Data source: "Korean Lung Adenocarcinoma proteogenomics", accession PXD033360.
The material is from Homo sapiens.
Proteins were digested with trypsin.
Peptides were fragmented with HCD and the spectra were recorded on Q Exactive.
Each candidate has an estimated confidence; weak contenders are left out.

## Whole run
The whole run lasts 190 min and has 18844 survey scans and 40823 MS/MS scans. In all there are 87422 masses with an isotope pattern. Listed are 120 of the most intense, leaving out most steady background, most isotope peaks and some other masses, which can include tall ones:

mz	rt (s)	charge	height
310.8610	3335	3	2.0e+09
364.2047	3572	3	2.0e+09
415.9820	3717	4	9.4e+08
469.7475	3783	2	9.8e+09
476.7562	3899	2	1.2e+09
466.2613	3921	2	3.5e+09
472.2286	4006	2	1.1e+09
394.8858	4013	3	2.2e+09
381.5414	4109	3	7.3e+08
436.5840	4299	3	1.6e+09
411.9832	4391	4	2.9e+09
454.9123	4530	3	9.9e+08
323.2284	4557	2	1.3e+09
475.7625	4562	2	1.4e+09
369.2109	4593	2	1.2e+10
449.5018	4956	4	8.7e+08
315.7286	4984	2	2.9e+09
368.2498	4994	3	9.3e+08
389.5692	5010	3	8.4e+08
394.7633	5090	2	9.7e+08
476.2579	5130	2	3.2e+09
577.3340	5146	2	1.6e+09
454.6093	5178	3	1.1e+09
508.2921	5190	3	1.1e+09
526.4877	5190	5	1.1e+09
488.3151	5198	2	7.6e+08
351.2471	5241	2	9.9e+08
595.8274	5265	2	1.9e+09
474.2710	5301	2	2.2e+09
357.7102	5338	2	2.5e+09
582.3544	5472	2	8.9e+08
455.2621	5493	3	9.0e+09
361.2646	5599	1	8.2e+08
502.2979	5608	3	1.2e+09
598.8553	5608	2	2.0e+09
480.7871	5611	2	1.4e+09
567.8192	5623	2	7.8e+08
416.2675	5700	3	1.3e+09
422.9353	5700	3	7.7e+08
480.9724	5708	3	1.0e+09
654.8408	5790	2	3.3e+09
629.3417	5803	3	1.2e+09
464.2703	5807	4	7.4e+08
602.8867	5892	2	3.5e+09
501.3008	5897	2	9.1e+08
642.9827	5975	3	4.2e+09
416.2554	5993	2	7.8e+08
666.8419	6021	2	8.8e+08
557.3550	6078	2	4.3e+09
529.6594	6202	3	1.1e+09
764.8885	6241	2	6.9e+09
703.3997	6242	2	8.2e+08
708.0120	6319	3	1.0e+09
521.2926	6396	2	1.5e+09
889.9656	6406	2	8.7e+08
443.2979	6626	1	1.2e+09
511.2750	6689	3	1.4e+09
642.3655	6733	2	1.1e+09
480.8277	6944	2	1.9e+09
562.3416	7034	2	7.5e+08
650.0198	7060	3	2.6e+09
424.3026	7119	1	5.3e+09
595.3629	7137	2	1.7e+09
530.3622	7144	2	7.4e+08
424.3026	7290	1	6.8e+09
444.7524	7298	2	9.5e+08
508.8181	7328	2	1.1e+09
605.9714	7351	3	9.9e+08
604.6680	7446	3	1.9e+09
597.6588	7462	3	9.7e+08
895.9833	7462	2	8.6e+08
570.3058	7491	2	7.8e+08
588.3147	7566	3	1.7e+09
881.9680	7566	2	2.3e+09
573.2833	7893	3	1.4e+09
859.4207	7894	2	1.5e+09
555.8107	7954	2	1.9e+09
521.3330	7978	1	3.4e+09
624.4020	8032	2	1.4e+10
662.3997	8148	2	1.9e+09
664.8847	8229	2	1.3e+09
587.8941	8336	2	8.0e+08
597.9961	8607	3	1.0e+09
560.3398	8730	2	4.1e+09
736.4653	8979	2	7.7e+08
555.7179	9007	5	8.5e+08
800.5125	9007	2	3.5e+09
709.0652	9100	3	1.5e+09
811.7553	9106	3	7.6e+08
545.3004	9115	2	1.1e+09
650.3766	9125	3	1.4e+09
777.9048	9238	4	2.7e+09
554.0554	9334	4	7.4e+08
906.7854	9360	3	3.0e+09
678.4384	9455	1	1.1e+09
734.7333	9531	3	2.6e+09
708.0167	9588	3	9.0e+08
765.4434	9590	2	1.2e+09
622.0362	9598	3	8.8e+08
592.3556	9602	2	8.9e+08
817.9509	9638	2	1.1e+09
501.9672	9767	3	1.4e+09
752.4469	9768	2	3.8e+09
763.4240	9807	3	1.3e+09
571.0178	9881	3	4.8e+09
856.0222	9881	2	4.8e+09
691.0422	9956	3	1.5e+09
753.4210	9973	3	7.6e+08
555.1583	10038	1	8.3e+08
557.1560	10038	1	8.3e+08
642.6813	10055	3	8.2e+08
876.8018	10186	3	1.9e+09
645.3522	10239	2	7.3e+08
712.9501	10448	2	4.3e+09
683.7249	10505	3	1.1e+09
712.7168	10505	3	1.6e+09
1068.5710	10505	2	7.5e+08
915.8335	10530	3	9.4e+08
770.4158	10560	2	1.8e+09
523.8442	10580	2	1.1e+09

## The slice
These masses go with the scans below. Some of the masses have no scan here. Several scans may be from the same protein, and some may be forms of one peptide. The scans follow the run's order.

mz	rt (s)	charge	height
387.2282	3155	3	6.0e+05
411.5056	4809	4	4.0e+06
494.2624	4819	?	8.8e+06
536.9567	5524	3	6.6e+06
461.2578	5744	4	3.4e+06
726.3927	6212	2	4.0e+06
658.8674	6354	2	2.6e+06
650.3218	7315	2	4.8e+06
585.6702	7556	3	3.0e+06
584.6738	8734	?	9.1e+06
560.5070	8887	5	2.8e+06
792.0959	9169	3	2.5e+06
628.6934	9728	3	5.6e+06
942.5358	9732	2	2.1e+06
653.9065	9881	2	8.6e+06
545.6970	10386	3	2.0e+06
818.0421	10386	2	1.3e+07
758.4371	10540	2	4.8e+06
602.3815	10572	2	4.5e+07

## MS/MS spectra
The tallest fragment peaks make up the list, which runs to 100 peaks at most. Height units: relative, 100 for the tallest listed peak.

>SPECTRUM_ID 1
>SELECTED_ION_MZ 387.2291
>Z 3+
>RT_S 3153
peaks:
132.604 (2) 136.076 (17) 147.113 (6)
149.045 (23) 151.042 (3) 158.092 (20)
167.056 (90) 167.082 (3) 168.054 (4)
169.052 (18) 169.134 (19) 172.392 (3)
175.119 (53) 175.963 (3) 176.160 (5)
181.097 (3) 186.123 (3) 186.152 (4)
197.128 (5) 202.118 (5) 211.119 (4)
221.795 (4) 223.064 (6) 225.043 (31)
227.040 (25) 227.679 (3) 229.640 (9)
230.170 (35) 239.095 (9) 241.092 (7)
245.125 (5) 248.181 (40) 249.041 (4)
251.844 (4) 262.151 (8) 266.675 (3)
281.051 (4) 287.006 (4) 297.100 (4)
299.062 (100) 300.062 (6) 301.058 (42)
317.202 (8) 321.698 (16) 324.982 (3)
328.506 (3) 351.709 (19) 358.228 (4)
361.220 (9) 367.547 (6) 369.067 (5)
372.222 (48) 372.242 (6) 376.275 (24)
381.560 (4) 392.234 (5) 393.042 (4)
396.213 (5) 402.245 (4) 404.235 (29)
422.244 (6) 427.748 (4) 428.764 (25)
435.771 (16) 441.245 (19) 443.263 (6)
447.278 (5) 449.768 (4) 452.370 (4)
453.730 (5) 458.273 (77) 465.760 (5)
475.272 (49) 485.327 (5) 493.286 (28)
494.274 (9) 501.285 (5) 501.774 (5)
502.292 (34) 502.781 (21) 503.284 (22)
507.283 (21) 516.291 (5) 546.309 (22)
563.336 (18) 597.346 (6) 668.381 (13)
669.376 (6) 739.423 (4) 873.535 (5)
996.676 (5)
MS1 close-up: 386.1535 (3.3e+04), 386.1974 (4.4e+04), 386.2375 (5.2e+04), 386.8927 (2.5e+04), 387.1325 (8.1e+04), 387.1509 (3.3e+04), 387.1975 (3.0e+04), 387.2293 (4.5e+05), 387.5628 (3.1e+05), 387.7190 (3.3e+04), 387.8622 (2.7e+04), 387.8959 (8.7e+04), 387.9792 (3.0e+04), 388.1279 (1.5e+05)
Best candidate: [TMT6plex]-SSAARPVSR [99%]
From: Intraflagellar transport protein 74 homolog (IFT74, Q96LB3)
Marked peaks: 158.09 y1-NH3, 175.12 y1, 229.64 y4++, 230.17 tag ion, 245.13 y2-NH3, 262.15 y2, 317.20 b1, 351.71 b5++, 361.22 y3, 404.24 b2, 422.24 y8++, 441.25 y4-NH3, 447.28 a3, 449.77 b7++, 458.27 y4, 475.27 b3, 493.29 b8++, 546.31 b4, 597.35 y5-NH3, 668.38 y6-NH3, 739.42 y7-NH3

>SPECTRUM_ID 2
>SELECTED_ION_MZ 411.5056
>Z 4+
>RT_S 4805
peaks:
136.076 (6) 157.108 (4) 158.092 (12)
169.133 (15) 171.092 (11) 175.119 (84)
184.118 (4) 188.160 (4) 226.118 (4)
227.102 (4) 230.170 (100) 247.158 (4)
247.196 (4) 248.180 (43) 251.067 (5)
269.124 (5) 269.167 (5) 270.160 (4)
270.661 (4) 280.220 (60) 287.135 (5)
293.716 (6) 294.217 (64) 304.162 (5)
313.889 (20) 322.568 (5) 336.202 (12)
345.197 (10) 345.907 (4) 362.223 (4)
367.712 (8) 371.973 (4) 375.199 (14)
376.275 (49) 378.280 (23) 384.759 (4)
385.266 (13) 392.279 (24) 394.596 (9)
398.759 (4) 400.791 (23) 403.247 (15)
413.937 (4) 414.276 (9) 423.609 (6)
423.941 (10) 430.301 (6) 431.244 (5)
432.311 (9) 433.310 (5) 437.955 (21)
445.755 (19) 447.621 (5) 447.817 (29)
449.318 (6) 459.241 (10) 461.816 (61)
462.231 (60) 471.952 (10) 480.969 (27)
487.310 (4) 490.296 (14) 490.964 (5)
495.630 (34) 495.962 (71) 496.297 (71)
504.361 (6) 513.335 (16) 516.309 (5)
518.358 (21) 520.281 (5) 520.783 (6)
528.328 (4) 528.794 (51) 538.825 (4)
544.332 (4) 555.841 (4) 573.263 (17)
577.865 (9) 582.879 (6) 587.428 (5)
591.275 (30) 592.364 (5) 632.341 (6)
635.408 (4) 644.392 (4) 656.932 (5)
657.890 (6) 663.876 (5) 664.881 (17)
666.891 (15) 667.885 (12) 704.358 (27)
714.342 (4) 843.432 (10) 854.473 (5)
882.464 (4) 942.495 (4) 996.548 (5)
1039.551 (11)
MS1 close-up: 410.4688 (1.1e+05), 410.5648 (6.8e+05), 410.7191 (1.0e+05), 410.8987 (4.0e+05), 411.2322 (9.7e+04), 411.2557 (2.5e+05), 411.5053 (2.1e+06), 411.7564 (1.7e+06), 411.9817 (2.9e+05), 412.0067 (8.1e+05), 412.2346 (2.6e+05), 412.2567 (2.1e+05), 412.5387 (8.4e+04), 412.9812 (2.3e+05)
Best candidate: [TMT6plex]-K[TMT6plex]PVRLESAER [98%]
From: eEF1A lysine and N-terminal methyltransferase (METTL13, Q8N6R0)
Marked peaks: 157.11 y1-H2O, 158.09 y1-NH3, 175.12 y1, 230.17 tag ion, 287.14 y2-NH3, 294.22 b1++, 304.16 y2, 313.89 b4+++, 375.20 y3, 392.28 b3++, 394.60 b6+++, 423.61 b7+++, 461.82 b4-NH3++, 462.23 y4, 518.36 b5-NH3++, 520.28 y9-NH3++, 520.78 y9-NH3++ isotope, 528.79 y9++, 573.26 y5-H2O, 582.88 b6-NH3++, 587.43 b1, 591.28 y5, 704.36 y6, 843.43 y7-NH3, 942.50 y8-NH3, 1039.55 y9-NH3

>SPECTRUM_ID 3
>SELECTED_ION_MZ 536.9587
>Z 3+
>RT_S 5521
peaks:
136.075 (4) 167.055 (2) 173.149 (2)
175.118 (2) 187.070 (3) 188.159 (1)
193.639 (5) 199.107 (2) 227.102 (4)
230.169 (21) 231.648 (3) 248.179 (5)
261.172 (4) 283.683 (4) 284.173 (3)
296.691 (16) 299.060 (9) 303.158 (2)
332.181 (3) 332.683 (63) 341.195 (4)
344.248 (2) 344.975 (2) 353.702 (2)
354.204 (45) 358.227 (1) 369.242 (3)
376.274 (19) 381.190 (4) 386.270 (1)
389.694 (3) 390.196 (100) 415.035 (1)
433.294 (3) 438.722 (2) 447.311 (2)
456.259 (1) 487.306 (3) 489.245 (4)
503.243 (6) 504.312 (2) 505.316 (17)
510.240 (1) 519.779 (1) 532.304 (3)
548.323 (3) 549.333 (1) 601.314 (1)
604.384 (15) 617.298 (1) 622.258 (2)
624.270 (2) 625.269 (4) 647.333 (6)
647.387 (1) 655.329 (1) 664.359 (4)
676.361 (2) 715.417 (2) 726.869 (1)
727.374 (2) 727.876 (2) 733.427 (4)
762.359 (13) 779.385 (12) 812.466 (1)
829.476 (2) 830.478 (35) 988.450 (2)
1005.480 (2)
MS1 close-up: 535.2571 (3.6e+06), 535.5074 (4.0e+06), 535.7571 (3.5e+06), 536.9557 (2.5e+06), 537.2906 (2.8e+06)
Best candidate: [TMT6plex]-RYDDPEVQ[Deamidated]K[TMT6plex] [99%]
From: Stress-70 protein, mitochondrial (HSPA9, P38646)
Marked peaks: 136.08 Imm-Y, 193.64 b1++, 199.11 internal PE-CO, 227.10 internal PE, 230.17 tag ion, 332.68 b3++, 376.27 y1, 381.19 b4-H2O++, 386.27 b1, 390.20 b4++, 438.72 b5++, 487.31 y2-H2O, 503.24 b6++, 505.32 y2, 532.30 b2-NH3, 549.33 b2, 604.38 y3, 617.30 b8++, 647.33 b3-NH3, 664.36 b3, 715.42 y4-H2O, 733.43 y4, 762.36 b4-NH3, 779.39 b4, 812.47 y5-H2O, 830.48 y5, 988.45 b6-NH3, 1005.48 b6

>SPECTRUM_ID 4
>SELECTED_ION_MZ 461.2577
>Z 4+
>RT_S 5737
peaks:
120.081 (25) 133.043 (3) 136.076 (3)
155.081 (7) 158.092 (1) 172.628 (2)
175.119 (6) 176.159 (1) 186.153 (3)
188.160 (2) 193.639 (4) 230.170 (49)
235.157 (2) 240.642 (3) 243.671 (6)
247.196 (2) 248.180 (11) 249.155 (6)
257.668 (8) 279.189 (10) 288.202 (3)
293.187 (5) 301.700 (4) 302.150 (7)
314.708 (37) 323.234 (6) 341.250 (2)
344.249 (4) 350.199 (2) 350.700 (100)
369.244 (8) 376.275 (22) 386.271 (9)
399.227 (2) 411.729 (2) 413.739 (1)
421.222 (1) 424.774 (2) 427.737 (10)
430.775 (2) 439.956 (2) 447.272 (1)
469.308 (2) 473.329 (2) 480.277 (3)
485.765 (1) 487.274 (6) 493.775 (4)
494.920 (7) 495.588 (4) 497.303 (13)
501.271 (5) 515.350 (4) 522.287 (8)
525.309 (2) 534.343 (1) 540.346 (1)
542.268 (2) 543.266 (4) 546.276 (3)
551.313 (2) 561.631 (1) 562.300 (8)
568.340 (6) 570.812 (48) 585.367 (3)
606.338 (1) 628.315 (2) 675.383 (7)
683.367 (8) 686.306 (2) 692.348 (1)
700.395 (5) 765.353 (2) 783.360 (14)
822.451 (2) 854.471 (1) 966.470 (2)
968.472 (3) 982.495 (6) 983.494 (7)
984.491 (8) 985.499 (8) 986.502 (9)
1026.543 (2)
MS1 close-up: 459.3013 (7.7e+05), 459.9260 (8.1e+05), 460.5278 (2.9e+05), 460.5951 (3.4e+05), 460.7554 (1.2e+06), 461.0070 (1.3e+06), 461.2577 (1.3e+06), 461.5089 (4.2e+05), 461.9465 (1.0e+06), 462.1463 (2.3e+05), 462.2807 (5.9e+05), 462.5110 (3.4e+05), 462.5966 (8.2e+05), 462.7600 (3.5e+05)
Best candidate: [TMT6plex]-RQADPGFFC[Carbamidomethyl]RK[TMT6plex] with an M+2 precursor [99%]
From: Phosphomevalonate kinase (PMVK, Q15126)
Marked peaks: 120.08 Imm-F, 133.04 Imm-C(cam), 155.08 internal PG, 193.64 b1++, 230.17 tag ion, 249.16 b2-NH3++, 257.67 b2++, 293.19 b3++, 302.15 internal PGF, 350.70 b4++, 376.28 y1, 386.27 b1, 399.23 b5++, 411.73 y4-NH3++, 427.74 b6++, 493.78 y5++, 497.30 b2-NH3, 501.27 b7++, 515.35 y2-NH3, 522.29 y6++, 562.30 y7-NH3++, 568.34 b3-NH3, 570.81 y7++, 585.37 b3, 675.38 y3-NH3, 683.37 b4-NH3, 700.40 b4, 765.35 internal PGFFC[Carbamidomethyl]R, 822.45 y4-NH3, 854.47 b6, 1026.54 y6-NH3

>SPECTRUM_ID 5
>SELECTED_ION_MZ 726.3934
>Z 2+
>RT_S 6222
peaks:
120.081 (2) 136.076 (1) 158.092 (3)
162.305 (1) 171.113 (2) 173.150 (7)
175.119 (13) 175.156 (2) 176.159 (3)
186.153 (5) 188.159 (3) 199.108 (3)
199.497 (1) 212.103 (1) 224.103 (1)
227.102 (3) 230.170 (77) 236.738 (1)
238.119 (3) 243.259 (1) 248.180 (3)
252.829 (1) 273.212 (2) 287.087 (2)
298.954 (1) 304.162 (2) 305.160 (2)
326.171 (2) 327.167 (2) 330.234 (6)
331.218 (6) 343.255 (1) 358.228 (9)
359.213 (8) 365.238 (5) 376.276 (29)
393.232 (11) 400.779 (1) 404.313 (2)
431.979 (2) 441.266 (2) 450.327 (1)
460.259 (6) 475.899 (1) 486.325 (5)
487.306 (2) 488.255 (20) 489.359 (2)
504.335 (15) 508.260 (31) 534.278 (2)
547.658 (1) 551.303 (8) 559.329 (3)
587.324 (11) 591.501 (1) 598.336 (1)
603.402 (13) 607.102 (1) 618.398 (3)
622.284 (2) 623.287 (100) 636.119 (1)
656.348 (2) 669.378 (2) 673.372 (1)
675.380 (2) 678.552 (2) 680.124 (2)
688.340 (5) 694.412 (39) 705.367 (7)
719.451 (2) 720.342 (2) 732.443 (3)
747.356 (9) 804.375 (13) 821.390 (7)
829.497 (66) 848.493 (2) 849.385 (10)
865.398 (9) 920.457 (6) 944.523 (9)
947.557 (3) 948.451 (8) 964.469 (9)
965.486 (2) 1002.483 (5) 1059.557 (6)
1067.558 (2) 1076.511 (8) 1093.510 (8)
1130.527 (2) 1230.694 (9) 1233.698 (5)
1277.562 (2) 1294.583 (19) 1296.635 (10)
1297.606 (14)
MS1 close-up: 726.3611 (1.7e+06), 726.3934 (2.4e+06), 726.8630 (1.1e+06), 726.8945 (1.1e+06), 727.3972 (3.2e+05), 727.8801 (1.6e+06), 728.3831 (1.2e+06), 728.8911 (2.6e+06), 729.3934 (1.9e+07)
Best candidate: [TMT6plex]-YDDPEVQK[TMT6plex] [99%]
From: Stress-70 protein, mitochondrial (HSPA9, P38646)
Marked peaks: 136.08 Imm-Y, 199.11 internal PE-CO, 227.10 internal PE, 230.17 tag ion, 326.17 internal PEV, 365.24 a1, 376.28 y1, 393.23 b1, 486.33 y2-H2O, 487.31 y2-NH3, 504.34 y2, 508.26 b2, 603.40 y3, 623.29 b3, 720.34 b4, 732.44 y4, 821.39 a5, 829.50 y5, 849.39 b5, 920.46 a6, 944.52 y6, 948.45 b6, 1059.56 y7, 1076.51 b7

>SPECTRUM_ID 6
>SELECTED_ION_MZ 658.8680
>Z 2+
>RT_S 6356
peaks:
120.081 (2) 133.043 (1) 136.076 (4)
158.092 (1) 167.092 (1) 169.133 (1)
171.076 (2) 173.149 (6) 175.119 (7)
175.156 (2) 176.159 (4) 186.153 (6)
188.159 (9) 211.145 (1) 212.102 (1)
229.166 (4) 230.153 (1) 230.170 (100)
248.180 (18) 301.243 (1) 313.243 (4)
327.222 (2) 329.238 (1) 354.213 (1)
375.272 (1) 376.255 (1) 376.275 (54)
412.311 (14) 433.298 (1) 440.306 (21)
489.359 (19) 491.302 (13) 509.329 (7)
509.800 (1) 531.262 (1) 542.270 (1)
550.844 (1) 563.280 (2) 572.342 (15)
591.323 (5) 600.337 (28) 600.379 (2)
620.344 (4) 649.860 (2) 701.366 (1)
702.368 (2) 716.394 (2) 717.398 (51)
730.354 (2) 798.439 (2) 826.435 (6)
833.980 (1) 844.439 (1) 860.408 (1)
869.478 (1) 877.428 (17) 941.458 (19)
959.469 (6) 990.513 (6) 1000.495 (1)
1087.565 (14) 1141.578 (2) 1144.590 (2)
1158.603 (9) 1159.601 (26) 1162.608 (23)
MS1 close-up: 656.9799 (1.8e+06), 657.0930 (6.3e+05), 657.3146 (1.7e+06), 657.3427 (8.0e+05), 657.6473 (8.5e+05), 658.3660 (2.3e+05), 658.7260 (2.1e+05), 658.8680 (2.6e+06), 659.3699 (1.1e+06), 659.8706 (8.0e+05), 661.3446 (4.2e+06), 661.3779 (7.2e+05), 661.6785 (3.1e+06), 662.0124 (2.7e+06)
Best candidate: [TMT6plex]-PLC[Carbamidomethyl]PEDK[TMT6plex] [99%]
From: FHF complex subunit HOOK interacting protein 2A (FHIP2A, Q5W0V3)
Marked peaks: 133.04 Imm-C(cam), 230.17 tag ion, 327.22 b1, 376.28 y1, 412.31 a2, 440.31 b2, 491.30 y2, 572.34 a3, 600.34 b3, 620.34 y3, 649.86 precursor-H2O++, 717.40 y4, 798.44 a5, 826.44 b5, 860.41 y5-NH3, 877.43 y5, 941.46 b6, 990.51 y6

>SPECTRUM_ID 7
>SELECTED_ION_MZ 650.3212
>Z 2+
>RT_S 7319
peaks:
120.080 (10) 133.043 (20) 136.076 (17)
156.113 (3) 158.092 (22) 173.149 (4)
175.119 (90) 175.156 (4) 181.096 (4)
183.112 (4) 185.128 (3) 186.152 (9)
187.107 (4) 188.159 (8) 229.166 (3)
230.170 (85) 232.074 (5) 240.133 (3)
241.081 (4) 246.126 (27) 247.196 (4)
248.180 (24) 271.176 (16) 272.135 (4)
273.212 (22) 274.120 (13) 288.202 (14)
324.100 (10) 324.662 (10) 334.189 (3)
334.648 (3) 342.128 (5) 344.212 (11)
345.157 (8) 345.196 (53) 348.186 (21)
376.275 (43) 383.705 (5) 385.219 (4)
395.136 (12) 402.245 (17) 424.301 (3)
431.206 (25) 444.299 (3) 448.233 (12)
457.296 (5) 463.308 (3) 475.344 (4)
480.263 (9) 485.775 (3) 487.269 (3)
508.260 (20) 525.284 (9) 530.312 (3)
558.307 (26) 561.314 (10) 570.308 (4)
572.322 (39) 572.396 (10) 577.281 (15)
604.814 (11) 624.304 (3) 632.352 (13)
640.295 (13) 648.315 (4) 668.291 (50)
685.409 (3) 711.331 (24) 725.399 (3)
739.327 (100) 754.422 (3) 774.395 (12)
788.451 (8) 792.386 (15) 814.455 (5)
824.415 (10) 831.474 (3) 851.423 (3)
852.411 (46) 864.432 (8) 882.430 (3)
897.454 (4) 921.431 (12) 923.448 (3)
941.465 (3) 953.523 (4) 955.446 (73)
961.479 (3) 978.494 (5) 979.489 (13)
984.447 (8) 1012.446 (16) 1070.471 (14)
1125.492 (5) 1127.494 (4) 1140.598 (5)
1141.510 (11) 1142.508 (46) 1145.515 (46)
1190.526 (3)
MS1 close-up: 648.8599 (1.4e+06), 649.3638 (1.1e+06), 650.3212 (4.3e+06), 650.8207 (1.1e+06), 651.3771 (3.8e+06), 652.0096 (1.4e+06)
Best candidate: [TMT6plex]-DYC[Carbamidomethyl]AIC[Carbamidomethyl]LR [99%]
From: FHF complex subunit HOOK interacting protein 2A (FHIP2A, Q5W0V3)
Marked peaks: 133.04 Imm-C(cam), 136.08 Imm-Y, 158.09 y1-NH3, 175.12 y1, 185.13 internal AI, 230.17 tag ion, 232.07 internal C[Carbamidomethyl]A, 246.13 internal IC[Carbamidomethyl]-CO, 271.18 y2-NH3, 274.12 internal IC[Carbamidomethyl], 288.20 y2, 324.10 internal YC[Carbamidomethyl], 345.16 internal C[Carbamidomethyl]AI, 345.20 b1, 395.14 internal YC[Carbamidomethyl]A, 431.21 y3-NH3, 448.23 y3, 480.26 a2, 508.26 b2, 561.31 y4, 632.35 y5, 640.30 a3, 668.29 b3, 711.33 a4, 739.33 b4, 792.39 y6, 824.42 a5, 852.41 b5, 955.45 y7, 984.45 a6, 1012.45 b6

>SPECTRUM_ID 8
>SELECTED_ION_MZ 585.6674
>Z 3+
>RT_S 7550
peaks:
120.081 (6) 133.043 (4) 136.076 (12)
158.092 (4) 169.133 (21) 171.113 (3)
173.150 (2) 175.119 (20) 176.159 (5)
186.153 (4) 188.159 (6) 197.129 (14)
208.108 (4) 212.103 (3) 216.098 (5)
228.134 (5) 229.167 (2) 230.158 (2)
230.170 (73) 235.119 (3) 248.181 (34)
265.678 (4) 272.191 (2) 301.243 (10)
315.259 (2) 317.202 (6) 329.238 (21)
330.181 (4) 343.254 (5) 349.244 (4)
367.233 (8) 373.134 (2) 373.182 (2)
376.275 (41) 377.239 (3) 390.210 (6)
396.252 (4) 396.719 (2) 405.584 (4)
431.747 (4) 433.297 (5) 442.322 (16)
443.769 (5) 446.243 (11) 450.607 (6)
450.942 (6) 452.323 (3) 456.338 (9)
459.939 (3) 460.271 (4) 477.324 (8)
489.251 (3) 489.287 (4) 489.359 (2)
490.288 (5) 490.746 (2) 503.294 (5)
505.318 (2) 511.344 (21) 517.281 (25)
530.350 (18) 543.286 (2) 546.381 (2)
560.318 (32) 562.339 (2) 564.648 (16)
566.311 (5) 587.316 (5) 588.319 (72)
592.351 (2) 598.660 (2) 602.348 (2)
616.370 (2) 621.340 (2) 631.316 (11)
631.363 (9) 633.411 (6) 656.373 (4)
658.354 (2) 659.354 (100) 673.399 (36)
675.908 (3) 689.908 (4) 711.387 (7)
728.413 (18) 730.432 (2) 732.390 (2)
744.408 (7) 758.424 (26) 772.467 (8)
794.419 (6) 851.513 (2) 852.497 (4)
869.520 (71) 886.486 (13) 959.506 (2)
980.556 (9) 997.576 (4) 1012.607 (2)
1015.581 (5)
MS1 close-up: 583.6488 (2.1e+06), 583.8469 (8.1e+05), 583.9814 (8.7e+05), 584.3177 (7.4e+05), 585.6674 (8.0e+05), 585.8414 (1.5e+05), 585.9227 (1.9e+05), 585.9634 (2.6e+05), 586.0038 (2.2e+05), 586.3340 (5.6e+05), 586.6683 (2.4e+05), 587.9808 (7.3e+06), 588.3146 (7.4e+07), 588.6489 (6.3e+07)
Best candidate: [TMT6plex]-SEAAAVQPVIGISQR [99%]
From: Phosphoinositide-3-kinase-interacting protein 1 (PIK3IP1, Q96FE7)
Marked peaks: 158.09 y1-NH3, 169.13 internal PV-CO, 171.11 internal AV, 175.12 y1, 197.13 internal PV, 216.10 internal SQ, 228.13 internal VQ, 230.17 tag ion, 317.20 b1, 367.23 internal PVIG, 373.18 y3-NH3, 390.21 y3, 446.24 b2, 489.29 a3, 490.29 y9-H2O++, 503.29 y4, 517.28 b3, 543.29 y5-NH3, 560.32 y5, 588.32 b4, 631.36 a5, 656.37 y6-NH3, 659.35 b5, 673.40 y6, 711.39 y14-NH3++, 730.43 a6, 758.42 b6, 772.47 y7, 851.51 y8-H2O, 852.50 y8-NH3, 869.52 y8, 886.49 b7, 980.56 y9-NH3, 997.58 y9

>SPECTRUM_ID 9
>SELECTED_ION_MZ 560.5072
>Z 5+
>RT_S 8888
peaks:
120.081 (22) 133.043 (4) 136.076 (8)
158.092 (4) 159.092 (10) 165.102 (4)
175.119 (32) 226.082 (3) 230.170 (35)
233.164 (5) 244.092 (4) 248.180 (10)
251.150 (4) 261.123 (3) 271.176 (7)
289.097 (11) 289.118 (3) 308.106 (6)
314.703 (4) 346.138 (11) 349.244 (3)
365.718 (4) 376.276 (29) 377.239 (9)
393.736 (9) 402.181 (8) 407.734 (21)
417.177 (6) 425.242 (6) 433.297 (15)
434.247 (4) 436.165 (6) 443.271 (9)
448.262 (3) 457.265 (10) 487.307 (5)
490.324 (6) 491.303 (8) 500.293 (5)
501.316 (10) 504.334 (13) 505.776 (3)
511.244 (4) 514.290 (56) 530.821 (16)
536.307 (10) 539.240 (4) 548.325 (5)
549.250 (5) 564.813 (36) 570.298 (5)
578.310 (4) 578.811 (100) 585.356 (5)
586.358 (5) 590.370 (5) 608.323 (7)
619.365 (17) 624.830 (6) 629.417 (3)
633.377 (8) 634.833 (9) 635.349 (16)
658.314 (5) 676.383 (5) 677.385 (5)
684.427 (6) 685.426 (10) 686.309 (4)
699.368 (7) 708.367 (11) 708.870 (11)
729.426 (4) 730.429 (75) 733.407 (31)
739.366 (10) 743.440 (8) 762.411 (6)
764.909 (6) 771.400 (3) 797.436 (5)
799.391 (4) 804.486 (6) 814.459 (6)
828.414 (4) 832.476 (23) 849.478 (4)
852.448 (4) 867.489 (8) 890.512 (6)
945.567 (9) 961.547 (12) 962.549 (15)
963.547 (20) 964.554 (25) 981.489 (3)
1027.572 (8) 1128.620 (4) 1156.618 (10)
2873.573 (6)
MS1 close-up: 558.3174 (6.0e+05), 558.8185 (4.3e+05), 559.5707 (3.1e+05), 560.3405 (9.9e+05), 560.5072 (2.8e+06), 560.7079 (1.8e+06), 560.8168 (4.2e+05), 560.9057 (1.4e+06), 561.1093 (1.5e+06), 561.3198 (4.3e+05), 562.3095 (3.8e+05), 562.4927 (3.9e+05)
Best candidate: [TMT6plex]-RIEGEVNEILFC[Carbamidomethyl]QLHPEQK[TMT6plex] with an M+1 precursor [99%]
From: eEF1A lysine and N-terminal methyltransferase (METTL13, Q8N6R0)
Marked peaks: 120.08 Imm-F, 133.04 Imm-C(cam), 226.08 internal NE-H2O, 230.17 tag ion, 244.09 internal NE, 251.15 internal LH, 289.10 internal C[Carbamidomethyl]Q, 308.11 internal FC[Carbamidomethyl], 314.70 b3++, 365.72 y4++, 376.28 y1, 402.18 internal C[Carbamidomethyl]QL, 407.73 b5++, 425.24 y5-H2O++, 434.25 y5++, 436.17 internal FC[Carbamidomethyl]Q, 448.26 b6-H2O++, 457.27 b6++, 487.31 y2-NH3, 504.33 y2, 505.78 b7-NH3++, 514.29 b7++, 539.24 internal C[Carbamidomethyl]QLH, 549.25 internal LFC[Carbamidomethyl]Q, 570.30 b8-NH3++, 578.81 b8++, 633.38 y3, 634.83 y8++, 635.35 b9++, 699.37 y9-H2O++, 708.37 y9++, 708.87 y9++ isotope, 730.43 y4, 764.91 y10++, 797.44 b5-NH3, 814.46 b5, 849.48 y5-H2O, 867.49 y5, 963.55 y6-NH3, 964.55 y6-NH3 isotope, 1027.57 b7, 1128.62 a8, 1156.62 b8

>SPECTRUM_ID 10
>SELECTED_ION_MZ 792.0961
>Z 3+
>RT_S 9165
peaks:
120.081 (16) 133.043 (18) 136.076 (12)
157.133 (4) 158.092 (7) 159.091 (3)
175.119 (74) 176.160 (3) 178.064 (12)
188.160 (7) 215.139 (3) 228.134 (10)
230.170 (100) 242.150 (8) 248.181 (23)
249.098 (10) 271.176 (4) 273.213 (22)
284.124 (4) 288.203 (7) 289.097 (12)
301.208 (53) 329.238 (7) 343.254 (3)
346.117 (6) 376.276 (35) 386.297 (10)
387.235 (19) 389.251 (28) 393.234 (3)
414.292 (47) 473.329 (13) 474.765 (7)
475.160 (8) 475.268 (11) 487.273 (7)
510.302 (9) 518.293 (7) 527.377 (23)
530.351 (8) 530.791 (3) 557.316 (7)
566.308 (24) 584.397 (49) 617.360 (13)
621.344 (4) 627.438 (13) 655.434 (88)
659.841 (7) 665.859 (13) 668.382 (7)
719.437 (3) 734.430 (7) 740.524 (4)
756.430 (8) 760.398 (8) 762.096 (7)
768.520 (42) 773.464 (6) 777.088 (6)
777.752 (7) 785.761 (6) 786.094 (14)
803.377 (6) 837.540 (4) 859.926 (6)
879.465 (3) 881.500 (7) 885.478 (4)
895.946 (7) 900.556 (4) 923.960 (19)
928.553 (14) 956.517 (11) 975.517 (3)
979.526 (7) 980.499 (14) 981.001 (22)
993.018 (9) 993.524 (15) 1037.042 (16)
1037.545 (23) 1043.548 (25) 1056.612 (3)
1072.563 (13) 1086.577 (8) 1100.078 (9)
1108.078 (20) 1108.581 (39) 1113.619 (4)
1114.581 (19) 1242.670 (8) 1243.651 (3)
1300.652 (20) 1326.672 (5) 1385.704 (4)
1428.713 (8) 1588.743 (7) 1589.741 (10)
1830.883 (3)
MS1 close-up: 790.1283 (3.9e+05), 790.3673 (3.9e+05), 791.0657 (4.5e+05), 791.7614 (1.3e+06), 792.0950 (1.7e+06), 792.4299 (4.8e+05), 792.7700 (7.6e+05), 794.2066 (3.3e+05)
Best candidate: [TMT6plex]-ALLGALC[Carbamidomethyl]QGEASAERVETLR with an M+1 precursor [99%]
From: tRNA (guanosine(18)-2'-O)-methyltransferase TARBP1 (TARBP1, Q13395)
Marked peaks: 133.04 Imm-C(cam), 158.09 y1-NH3, 175.12 y1, 215.14 internal TL, 230.17 tag ion, 242.15 internal LGA, 271.18 y2-NH3, 273.21 a1, 288.20 y2, 289.10 internal C[Carbamidomethyl]Q, 301.21 b1, 346.12 internal C[Carbamidomethyl]QG, 386.30 a2, 387.24 y6++, 389.25 y3, 414.29 b2, 475.16 internal C[Carbamidomethyl]QGE, 487.27 y8++, 518.29 y4, 527.38 b3, 530.79 y9++, 566.31 y10++, 584.40 b4, 617.36 y5, 627.44 a5, 655.43 b5, 740.52 a6, 756.43 y6-NH3, 768.52 b6, 773.46 y6, 785.76 precursor-H2O+++, 786.09 precursor-NH3+++, 803.38 y14++, 859.93 y15++, 885.48 y7-NH3, 900.56 a7, 923.96 y17++, 928.55 b7, 956.52 y8-NH3, 980.50 y18++, 981.00 y18++ isotope, 993.02 b17++, 993.52 b17++ isotope, 1037.04 y19++, 1037.55 y19++ isotope, 1043.55 b18++, 1056.61 b8, 1100.08 b19++, 1113.62 b9, 1114.58 y10-NH3, 1242.67 b10, 1300.65 y12-NH3, 1428.71 y13-NH3, 1588.74 y14-NH3, 1589.74 y14-NH3 isotope

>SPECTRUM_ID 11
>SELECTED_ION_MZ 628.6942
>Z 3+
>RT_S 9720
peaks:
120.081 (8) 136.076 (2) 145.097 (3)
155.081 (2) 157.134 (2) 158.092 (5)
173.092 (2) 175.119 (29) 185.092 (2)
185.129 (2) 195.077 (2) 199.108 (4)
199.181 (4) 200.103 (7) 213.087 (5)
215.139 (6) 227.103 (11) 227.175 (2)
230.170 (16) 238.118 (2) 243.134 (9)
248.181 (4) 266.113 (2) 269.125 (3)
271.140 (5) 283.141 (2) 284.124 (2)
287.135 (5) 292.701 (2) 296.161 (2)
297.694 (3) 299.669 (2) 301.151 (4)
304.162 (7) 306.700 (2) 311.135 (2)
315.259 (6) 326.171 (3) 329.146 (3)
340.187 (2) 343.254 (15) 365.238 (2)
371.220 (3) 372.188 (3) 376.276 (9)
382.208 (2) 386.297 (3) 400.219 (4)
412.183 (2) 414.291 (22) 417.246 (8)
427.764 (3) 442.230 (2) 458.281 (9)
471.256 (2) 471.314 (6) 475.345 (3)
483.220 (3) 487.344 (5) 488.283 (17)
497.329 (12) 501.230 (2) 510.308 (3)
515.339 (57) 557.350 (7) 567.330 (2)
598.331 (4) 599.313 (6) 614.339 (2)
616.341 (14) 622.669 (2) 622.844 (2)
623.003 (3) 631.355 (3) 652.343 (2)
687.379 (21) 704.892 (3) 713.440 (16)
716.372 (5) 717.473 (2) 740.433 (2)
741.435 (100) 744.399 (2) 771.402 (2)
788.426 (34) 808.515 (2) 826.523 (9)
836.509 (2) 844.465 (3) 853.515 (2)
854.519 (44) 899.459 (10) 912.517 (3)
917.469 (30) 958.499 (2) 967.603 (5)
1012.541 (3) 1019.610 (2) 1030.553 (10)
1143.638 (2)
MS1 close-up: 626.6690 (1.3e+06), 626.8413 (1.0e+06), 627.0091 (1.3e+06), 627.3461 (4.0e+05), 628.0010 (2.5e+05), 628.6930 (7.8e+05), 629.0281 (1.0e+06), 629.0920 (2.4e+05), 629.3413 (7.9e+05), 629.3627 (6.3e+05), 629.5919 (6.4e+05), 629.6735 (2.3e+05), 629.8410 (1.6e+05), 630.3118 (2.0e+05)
Best candidate: [TMT6plex]-LATPELLETAQALER [99%]
From: eEF1A lysine and N-terminal methyltransferase (METTL13, Q8N6R0)
Marked peaks: 145.10 internal AT-CO, 155.08 internal AT-H2O, 157.13 internal AL-CO, 158.09 y1-NH3, 173.09 internal AT, 175.12 y1, 185.13 internal AL, 199.11 internal TP, 199.18 internal LL-CO, 200.10 internal AQ, 215.14 internal EL-CO, 227.10 internal PE, 227.18 internal LL, 230.17 tag ion, 243.13 internal EL, 271.14 internal AQA, 283.14 internal TAQ-H2O, 287.14 y2-NH3, 299.67 y5-H2O++, 301.15 internal TAQ, 304.16 y2, 315.26 a1, 340.19 internal PEL, 343.25 b1, 372.19 internal TAQA, 386.30 a2, 400.22 y3-NH3, 414.29 b2, 417.25 y3, 442.23 internal QALE, 471.26 y4-NH3, 487.34 a3, 488.28 y4, 497.33 b3-H2O, 515.34 b3, 598.33 y5-H2O, 599.31 y5-NH3, 616.34 y5, 687.38 y6, 713.44 a5, 741.44 b5, 788.43 y7, 826.52 a6, 836.51 b6-H2O, 854.52 b6, 899.46 y8-H2O, 917.47 y8, 967.60 b7, 1012.54 y9-H2O, 1030.55 y9, 1143.64 y10

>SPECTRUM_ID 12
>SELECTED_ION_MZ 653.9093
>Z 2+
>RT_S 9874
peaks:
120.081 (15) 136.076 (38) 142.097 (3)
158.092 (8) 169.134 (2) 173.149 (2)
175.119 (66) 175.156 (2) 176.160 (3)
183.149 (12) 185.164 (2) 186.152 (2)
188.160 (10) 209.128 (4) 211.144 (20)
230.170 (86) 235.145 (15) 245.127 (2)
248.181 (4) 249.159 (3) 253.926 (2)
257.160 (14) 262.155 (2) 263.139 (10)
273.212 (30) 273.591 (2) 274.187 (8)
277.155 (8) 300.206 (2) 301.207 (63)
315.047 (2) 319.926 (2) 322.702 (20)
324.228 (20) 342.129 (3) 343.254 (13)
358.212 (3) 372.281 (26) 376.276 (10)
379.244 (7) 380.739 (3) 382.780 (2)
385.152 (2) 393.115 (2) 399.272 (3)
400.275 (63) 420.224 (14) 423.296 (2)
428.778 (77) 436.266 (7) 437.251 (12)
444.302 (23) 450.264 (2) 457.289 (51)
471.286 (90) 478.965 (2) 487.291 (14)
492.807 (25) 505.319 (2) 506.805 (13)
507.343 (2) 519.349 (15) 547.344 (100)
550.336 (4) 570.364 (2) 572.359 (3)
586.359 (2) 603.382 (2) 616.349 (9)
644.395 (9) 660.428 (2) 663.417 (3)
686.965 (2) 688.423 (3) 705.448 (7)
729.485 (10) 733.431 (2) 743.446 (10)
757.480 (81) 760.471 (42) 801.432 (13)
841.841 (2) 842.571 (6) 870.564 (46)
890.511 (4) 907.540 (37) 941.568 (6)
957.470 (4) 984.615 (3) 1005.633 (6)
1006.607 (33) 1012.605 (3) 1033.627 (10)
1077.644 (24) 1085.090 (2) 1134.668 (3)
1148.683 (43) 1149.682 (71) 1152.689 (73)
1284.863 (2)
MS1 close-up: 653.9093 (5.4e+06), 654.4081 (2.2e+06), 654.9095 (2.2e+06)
Best candidate: [TMT6plex]-AVFPLLYVR [99%]
From: eEF1A lysine and N-terminal methyltransferase (METTL13, Q8N6R0)
Marked peaks: 120.08 Imm-F, 136.08 Imm-Y, 158.09 y1-NH3, 175.12 y1, 183.15 internal PL-CO, 211.14 internal PL, 230.17 tag ion, 235.15 internal YV-CO, 245.13 internal FP, 249.16 internal LY-CO, 257.16 y2-NH3, 263.14 internal YV, 273.21 a1, 274.19 y2, 277.16 internal LY, 301.21 b1, 324.23 internal PLL, 358.21 internal FPL, 372.28 a2, 380.74 y6++, 400.28 b2, 420.22 y3-NH3, 437.25 y3, 487.29 internal PLLY, 519.35 a3, 547.34 b3, 550.34 y4, 586.36 internal PLLYV, 644.40 b4, 663.42 y5, 729.49 a5, 743.45 y6-NH3, 757.48 b5, 760.47 y6, 842.57 a6, 870.56 b6, 890.51 y7-NH3, 907.54 y7, 1005.63 a7, 1006.61 y8, 1033.63 b7

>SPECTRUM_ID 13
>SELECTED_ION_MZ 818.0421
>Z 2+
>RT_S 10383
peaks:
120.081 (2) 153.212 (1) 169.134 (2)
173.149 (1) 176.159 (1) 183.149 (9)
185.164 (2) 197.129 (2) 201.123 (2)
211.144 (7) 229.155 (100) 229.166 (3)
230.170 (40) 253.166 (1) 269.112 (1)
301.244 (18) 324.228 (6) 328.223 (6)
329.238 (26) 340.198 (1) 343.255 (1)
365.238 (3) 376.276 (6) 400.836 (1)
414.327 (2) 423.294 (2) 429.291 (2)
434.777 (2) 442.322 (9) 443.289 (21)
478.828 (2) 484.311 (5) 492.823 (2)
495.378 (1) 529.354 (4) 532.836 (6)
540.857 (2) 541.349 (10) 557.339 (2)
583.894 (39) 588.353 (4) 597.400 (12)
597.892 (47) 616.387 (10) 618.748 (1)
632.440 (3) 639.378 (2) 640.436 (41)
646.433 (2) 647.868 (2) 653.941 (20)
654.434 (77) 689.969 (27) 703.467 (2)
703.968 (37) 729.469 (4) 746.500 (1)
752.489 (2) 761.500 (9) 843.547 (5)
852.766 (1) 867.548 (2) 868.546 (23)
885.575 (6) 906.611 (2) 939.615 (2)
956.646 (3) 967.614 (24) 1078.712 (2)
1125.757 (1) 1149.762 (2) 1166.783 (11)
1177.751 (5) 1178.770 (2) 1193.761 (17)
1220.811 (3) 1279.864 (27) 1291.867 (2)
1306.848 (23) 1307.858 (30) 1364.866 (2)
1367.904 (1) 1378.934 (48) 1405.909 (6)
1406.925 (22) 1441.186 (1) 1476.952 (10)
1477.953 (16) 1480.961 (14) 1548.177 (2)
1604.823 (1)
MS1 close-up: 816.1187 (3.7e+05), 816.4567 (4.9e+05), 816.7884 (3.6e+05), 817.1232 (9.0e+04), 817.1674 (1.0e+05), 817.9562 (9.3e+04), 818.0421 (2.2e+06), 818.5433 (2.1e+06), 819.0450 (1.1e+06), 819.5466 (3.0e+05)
Best candidate: [TMT6plex]-VLSSIRVPIIVPI [99%]
From: AP-3 complex subunit beta-1 (AP3B1, O00203) (or a close relative)
Marked peaks: 169.13 internal VP-CO, 197.13 internal VP, 201.12 internal LS, 211.14 y2-H2O, 229.16 y2, 230.17 tag ion, 301.24 a1, 324.23 internal PII, 328.22 y3, 329.24 b1, 414.33 a2, 423.29 y4-H2O, 434.78 b6-NH3++, 442.32 b2, 443.29 b6++, 484.31 b7-NH3++, 492.82 b7++, 529.35 b3, 532.84 b8-NH3++, 541.35 b8++, 597.89 b9++, 616.39 b4, 654.43 b10++, 703.97 b11++, 729.47 b5, 752.49 b12++, 868.55 b6-NH3, 885.58 b6, 906.61 y8, 967.61 b7-NH3, 1177.75 b9-NH3, 1193.76 y11, 1279.86 a10, 1306.85 y12, 1307.86 b10, 1378.93 a11, 1406.93 b11

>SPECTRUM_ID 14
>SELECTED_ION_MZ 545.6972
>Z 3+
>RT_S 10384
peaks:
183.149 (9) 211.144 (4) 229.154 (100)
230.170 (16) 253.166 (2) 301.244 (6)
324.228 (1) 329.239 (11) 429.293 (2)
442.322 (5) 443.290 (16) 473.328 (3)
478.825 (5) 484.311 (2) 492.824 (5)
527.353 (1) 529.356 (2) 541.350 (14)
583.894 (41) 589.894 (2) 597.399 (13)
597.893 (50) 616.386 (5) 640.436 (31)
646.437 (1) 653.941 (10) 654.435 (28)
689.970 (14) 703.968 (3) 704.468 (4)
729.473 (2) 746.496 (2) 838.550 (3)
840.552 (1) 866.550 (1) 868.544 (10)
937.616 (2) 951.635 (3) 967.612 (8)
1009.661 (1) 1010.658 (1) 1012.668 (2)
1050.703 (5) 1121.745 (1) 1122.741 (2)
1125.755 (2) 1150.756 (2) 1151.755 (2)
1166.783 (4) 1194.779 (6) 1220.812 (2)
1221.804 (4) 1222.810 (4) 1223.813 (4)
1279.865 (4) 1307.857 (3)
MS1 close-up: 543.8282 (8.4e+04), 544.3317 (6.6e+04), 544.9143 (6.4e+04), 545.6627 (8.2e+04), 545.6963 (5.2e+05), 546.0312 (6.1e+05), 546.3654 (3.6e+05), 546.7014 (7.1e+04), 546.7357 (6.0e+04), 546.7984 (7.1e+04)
The same neutral mass as scan 13, at another charge and at about the same time. Recurring here: scan 13's b6++, b7++, b8++, b9++, b10, b10++, b11++ and y2.
Best candidate: [TMT6plex]-VLSSIRVPIIVPI [99%]
From: AP-3 complex subunit beta-1 (AP3B1, O00203) (or a close relative)
Marked peaks: 211.14 y2-H2O, 229.15 y2, 230.17 tag ion, 301.24 a1, 324.23 internal PII, 329.24 b1, 442.32 b2, 443.29 b6++, 484.31 b7-NH3++, 492.82 b7++, 529.36 b3, 541.35 b8++, 597.89 b9++, 616.39 b4, 654.44 b10++, 703.97 b11++, 704.47 b11++ isotope, 729.47 b5, 868.54 b6-NH3, 967.61 b7-NH3, 1166.78 a9, 1194.78 b9, 1279.87 a10, 1307.86 b10

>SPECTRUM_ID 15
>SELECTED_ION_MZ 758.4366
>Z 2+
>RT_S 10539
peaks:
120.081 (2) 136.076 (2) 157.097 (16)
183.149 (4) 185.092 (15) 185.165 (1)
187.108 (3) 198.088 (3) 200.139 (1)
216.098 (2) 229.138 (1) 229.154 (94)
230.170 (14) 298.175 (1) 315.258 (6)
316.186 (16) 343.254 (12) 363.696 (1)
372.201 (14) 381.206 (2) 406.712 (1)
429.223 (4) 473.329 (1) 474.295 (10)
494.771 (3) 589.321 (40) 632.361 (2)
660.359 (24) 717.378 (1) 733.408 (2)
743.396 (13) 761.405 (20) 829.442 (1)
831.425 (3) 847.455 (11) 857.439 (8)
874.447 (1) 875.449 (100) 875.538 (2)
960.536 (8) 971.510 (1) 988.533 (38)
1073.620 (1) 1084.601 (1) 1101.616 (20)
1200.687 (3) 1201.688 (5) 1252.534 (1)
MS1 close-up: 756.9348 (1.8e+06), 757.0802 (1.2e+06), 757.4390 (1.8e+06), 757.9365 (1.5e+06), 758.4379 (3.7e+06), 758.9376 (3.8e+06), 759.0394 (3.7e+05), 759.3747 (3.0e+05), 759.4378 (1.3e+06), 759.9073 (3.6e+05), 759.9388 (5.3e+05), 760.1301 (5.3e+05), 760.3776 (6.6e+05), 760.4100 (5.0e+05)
Best candidate: [TMT6plex]-IMDATNILVSPL [99%]
From: Signal transducer and activator of transcription 3 (STAT3, P40763)
Marked peaks: 157.10 internal SP-CO, 185.09 internal SP, 187.11 internal VS, 198.09 internal TN-H2O, 216.10 internal TN, 229.15 y2, 230.17 tag ion, 298.18 y3-H2O, 315.26 a1, 316.19 y3, 343.25 b1, 474.30 b2, 589.32 b3, 632.36 a4, 660.36 b4, 733.41 a5, 743.40 b5-H2O, 761.41 b5, 847.46 a6, 857.44 b6-H2O, 875.45 b6, 960.54 a7, 971.51 b7-NH3, 988.53 b7, 1073.62 a8, 1101.62 b8, 1200.69 b9, 1201.69 b9 isotope

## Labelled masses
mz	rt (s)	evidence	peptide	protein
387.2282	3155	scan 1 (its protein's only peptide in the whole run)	[TMT6plex]-SSAARPVSR	IFT74 (rests on one peptide)
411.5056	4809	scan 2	[TMT6plex]-K[TMT6plex]PVRLESAER	METTL13
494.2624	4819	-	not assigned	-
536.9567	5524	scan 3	[TMT6plex]-RYDDPEVQ[Deamidated]K[TMT6plex]	HSPA9
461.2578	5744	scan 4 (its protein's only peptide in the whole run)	[TMT6plex]-RQADPGFFC[Carbamidomethyl]RK[TMT6plex] with an M+2 precursor	PMVK (rests on one peptide)
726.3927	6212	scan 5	[TMT6plex]-YDDPEVQK[TMT6plex]	HSPA9
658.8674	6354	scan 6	[TMT6plex]-PLC[Carbamidomethyl]PEDK[TMT6plex]	FHIP2A
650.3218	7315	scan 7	[TMT6plex]-DYC[Carbamidomethyl]AIC[Carbamidomethyl]LR	FHIP2A
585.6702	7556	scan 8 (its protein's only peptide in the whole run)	[TMT6plex]-SEAAAVQPVIGISQR	PIK3IP1 (rests on one peptide)
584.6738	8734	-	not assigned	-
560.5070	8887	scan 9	[TMT6plex]-RIEGEVNEILFC[Carbamidomethyl]QLHPEQK[TMT6plex] with an M+1 precursor	METTL13
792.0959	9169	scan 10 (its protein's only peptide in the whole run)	[TMT6plex]-ALLGALC[Carbamidomethyl]QGEASAERVETLR with an M+1 precursor	TARBP1 (rests on one peptide)
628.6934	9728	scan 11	[TMT6plex]-LATPELLETAQALER	METTL13
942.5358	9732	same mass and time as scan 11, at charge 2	[TMT6plex]-LATPELLETAQALER	METTL13
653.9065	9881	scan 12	[TMT6plex]-AVFPLLYVR	METTL13
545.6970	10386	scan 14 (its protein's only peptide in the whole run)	[TMT6plex]-VLSSIRVPIIVPI	AP3B1 (or a close relative) (rests on one peptide)
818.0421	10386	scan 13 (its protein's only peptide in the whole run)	[TMT6plex]-VLSSIRVPIIVPI	AP3B1 (or a close relative) (rests on one peptide)
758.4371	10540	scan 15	[TMT6plex]-IMDATNILVSPL	STAT3
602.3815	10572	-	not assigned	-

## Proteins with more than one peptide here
- Scans 2, 9, 11 and 12: 4 peptides of eEF1A lysine and N-terminal methyltransferase (METTL13, Q8N6R0). These scans cover residues 232-241 and 632-674 of its 699 residues.
- Scans 3 and 5: 2 peptides of Stress-70 protein, mitochondrial (HSPA9, P38646). These scans cover residues 127-135 of its 679 residues.
- Scans 6 and 7: 2 peptides of FHF complex subunit HOOK interacting protein 2A (FHIP2A, Q5W0V3). These scans cover residues 505-511 and 604-611 of its 765 residues.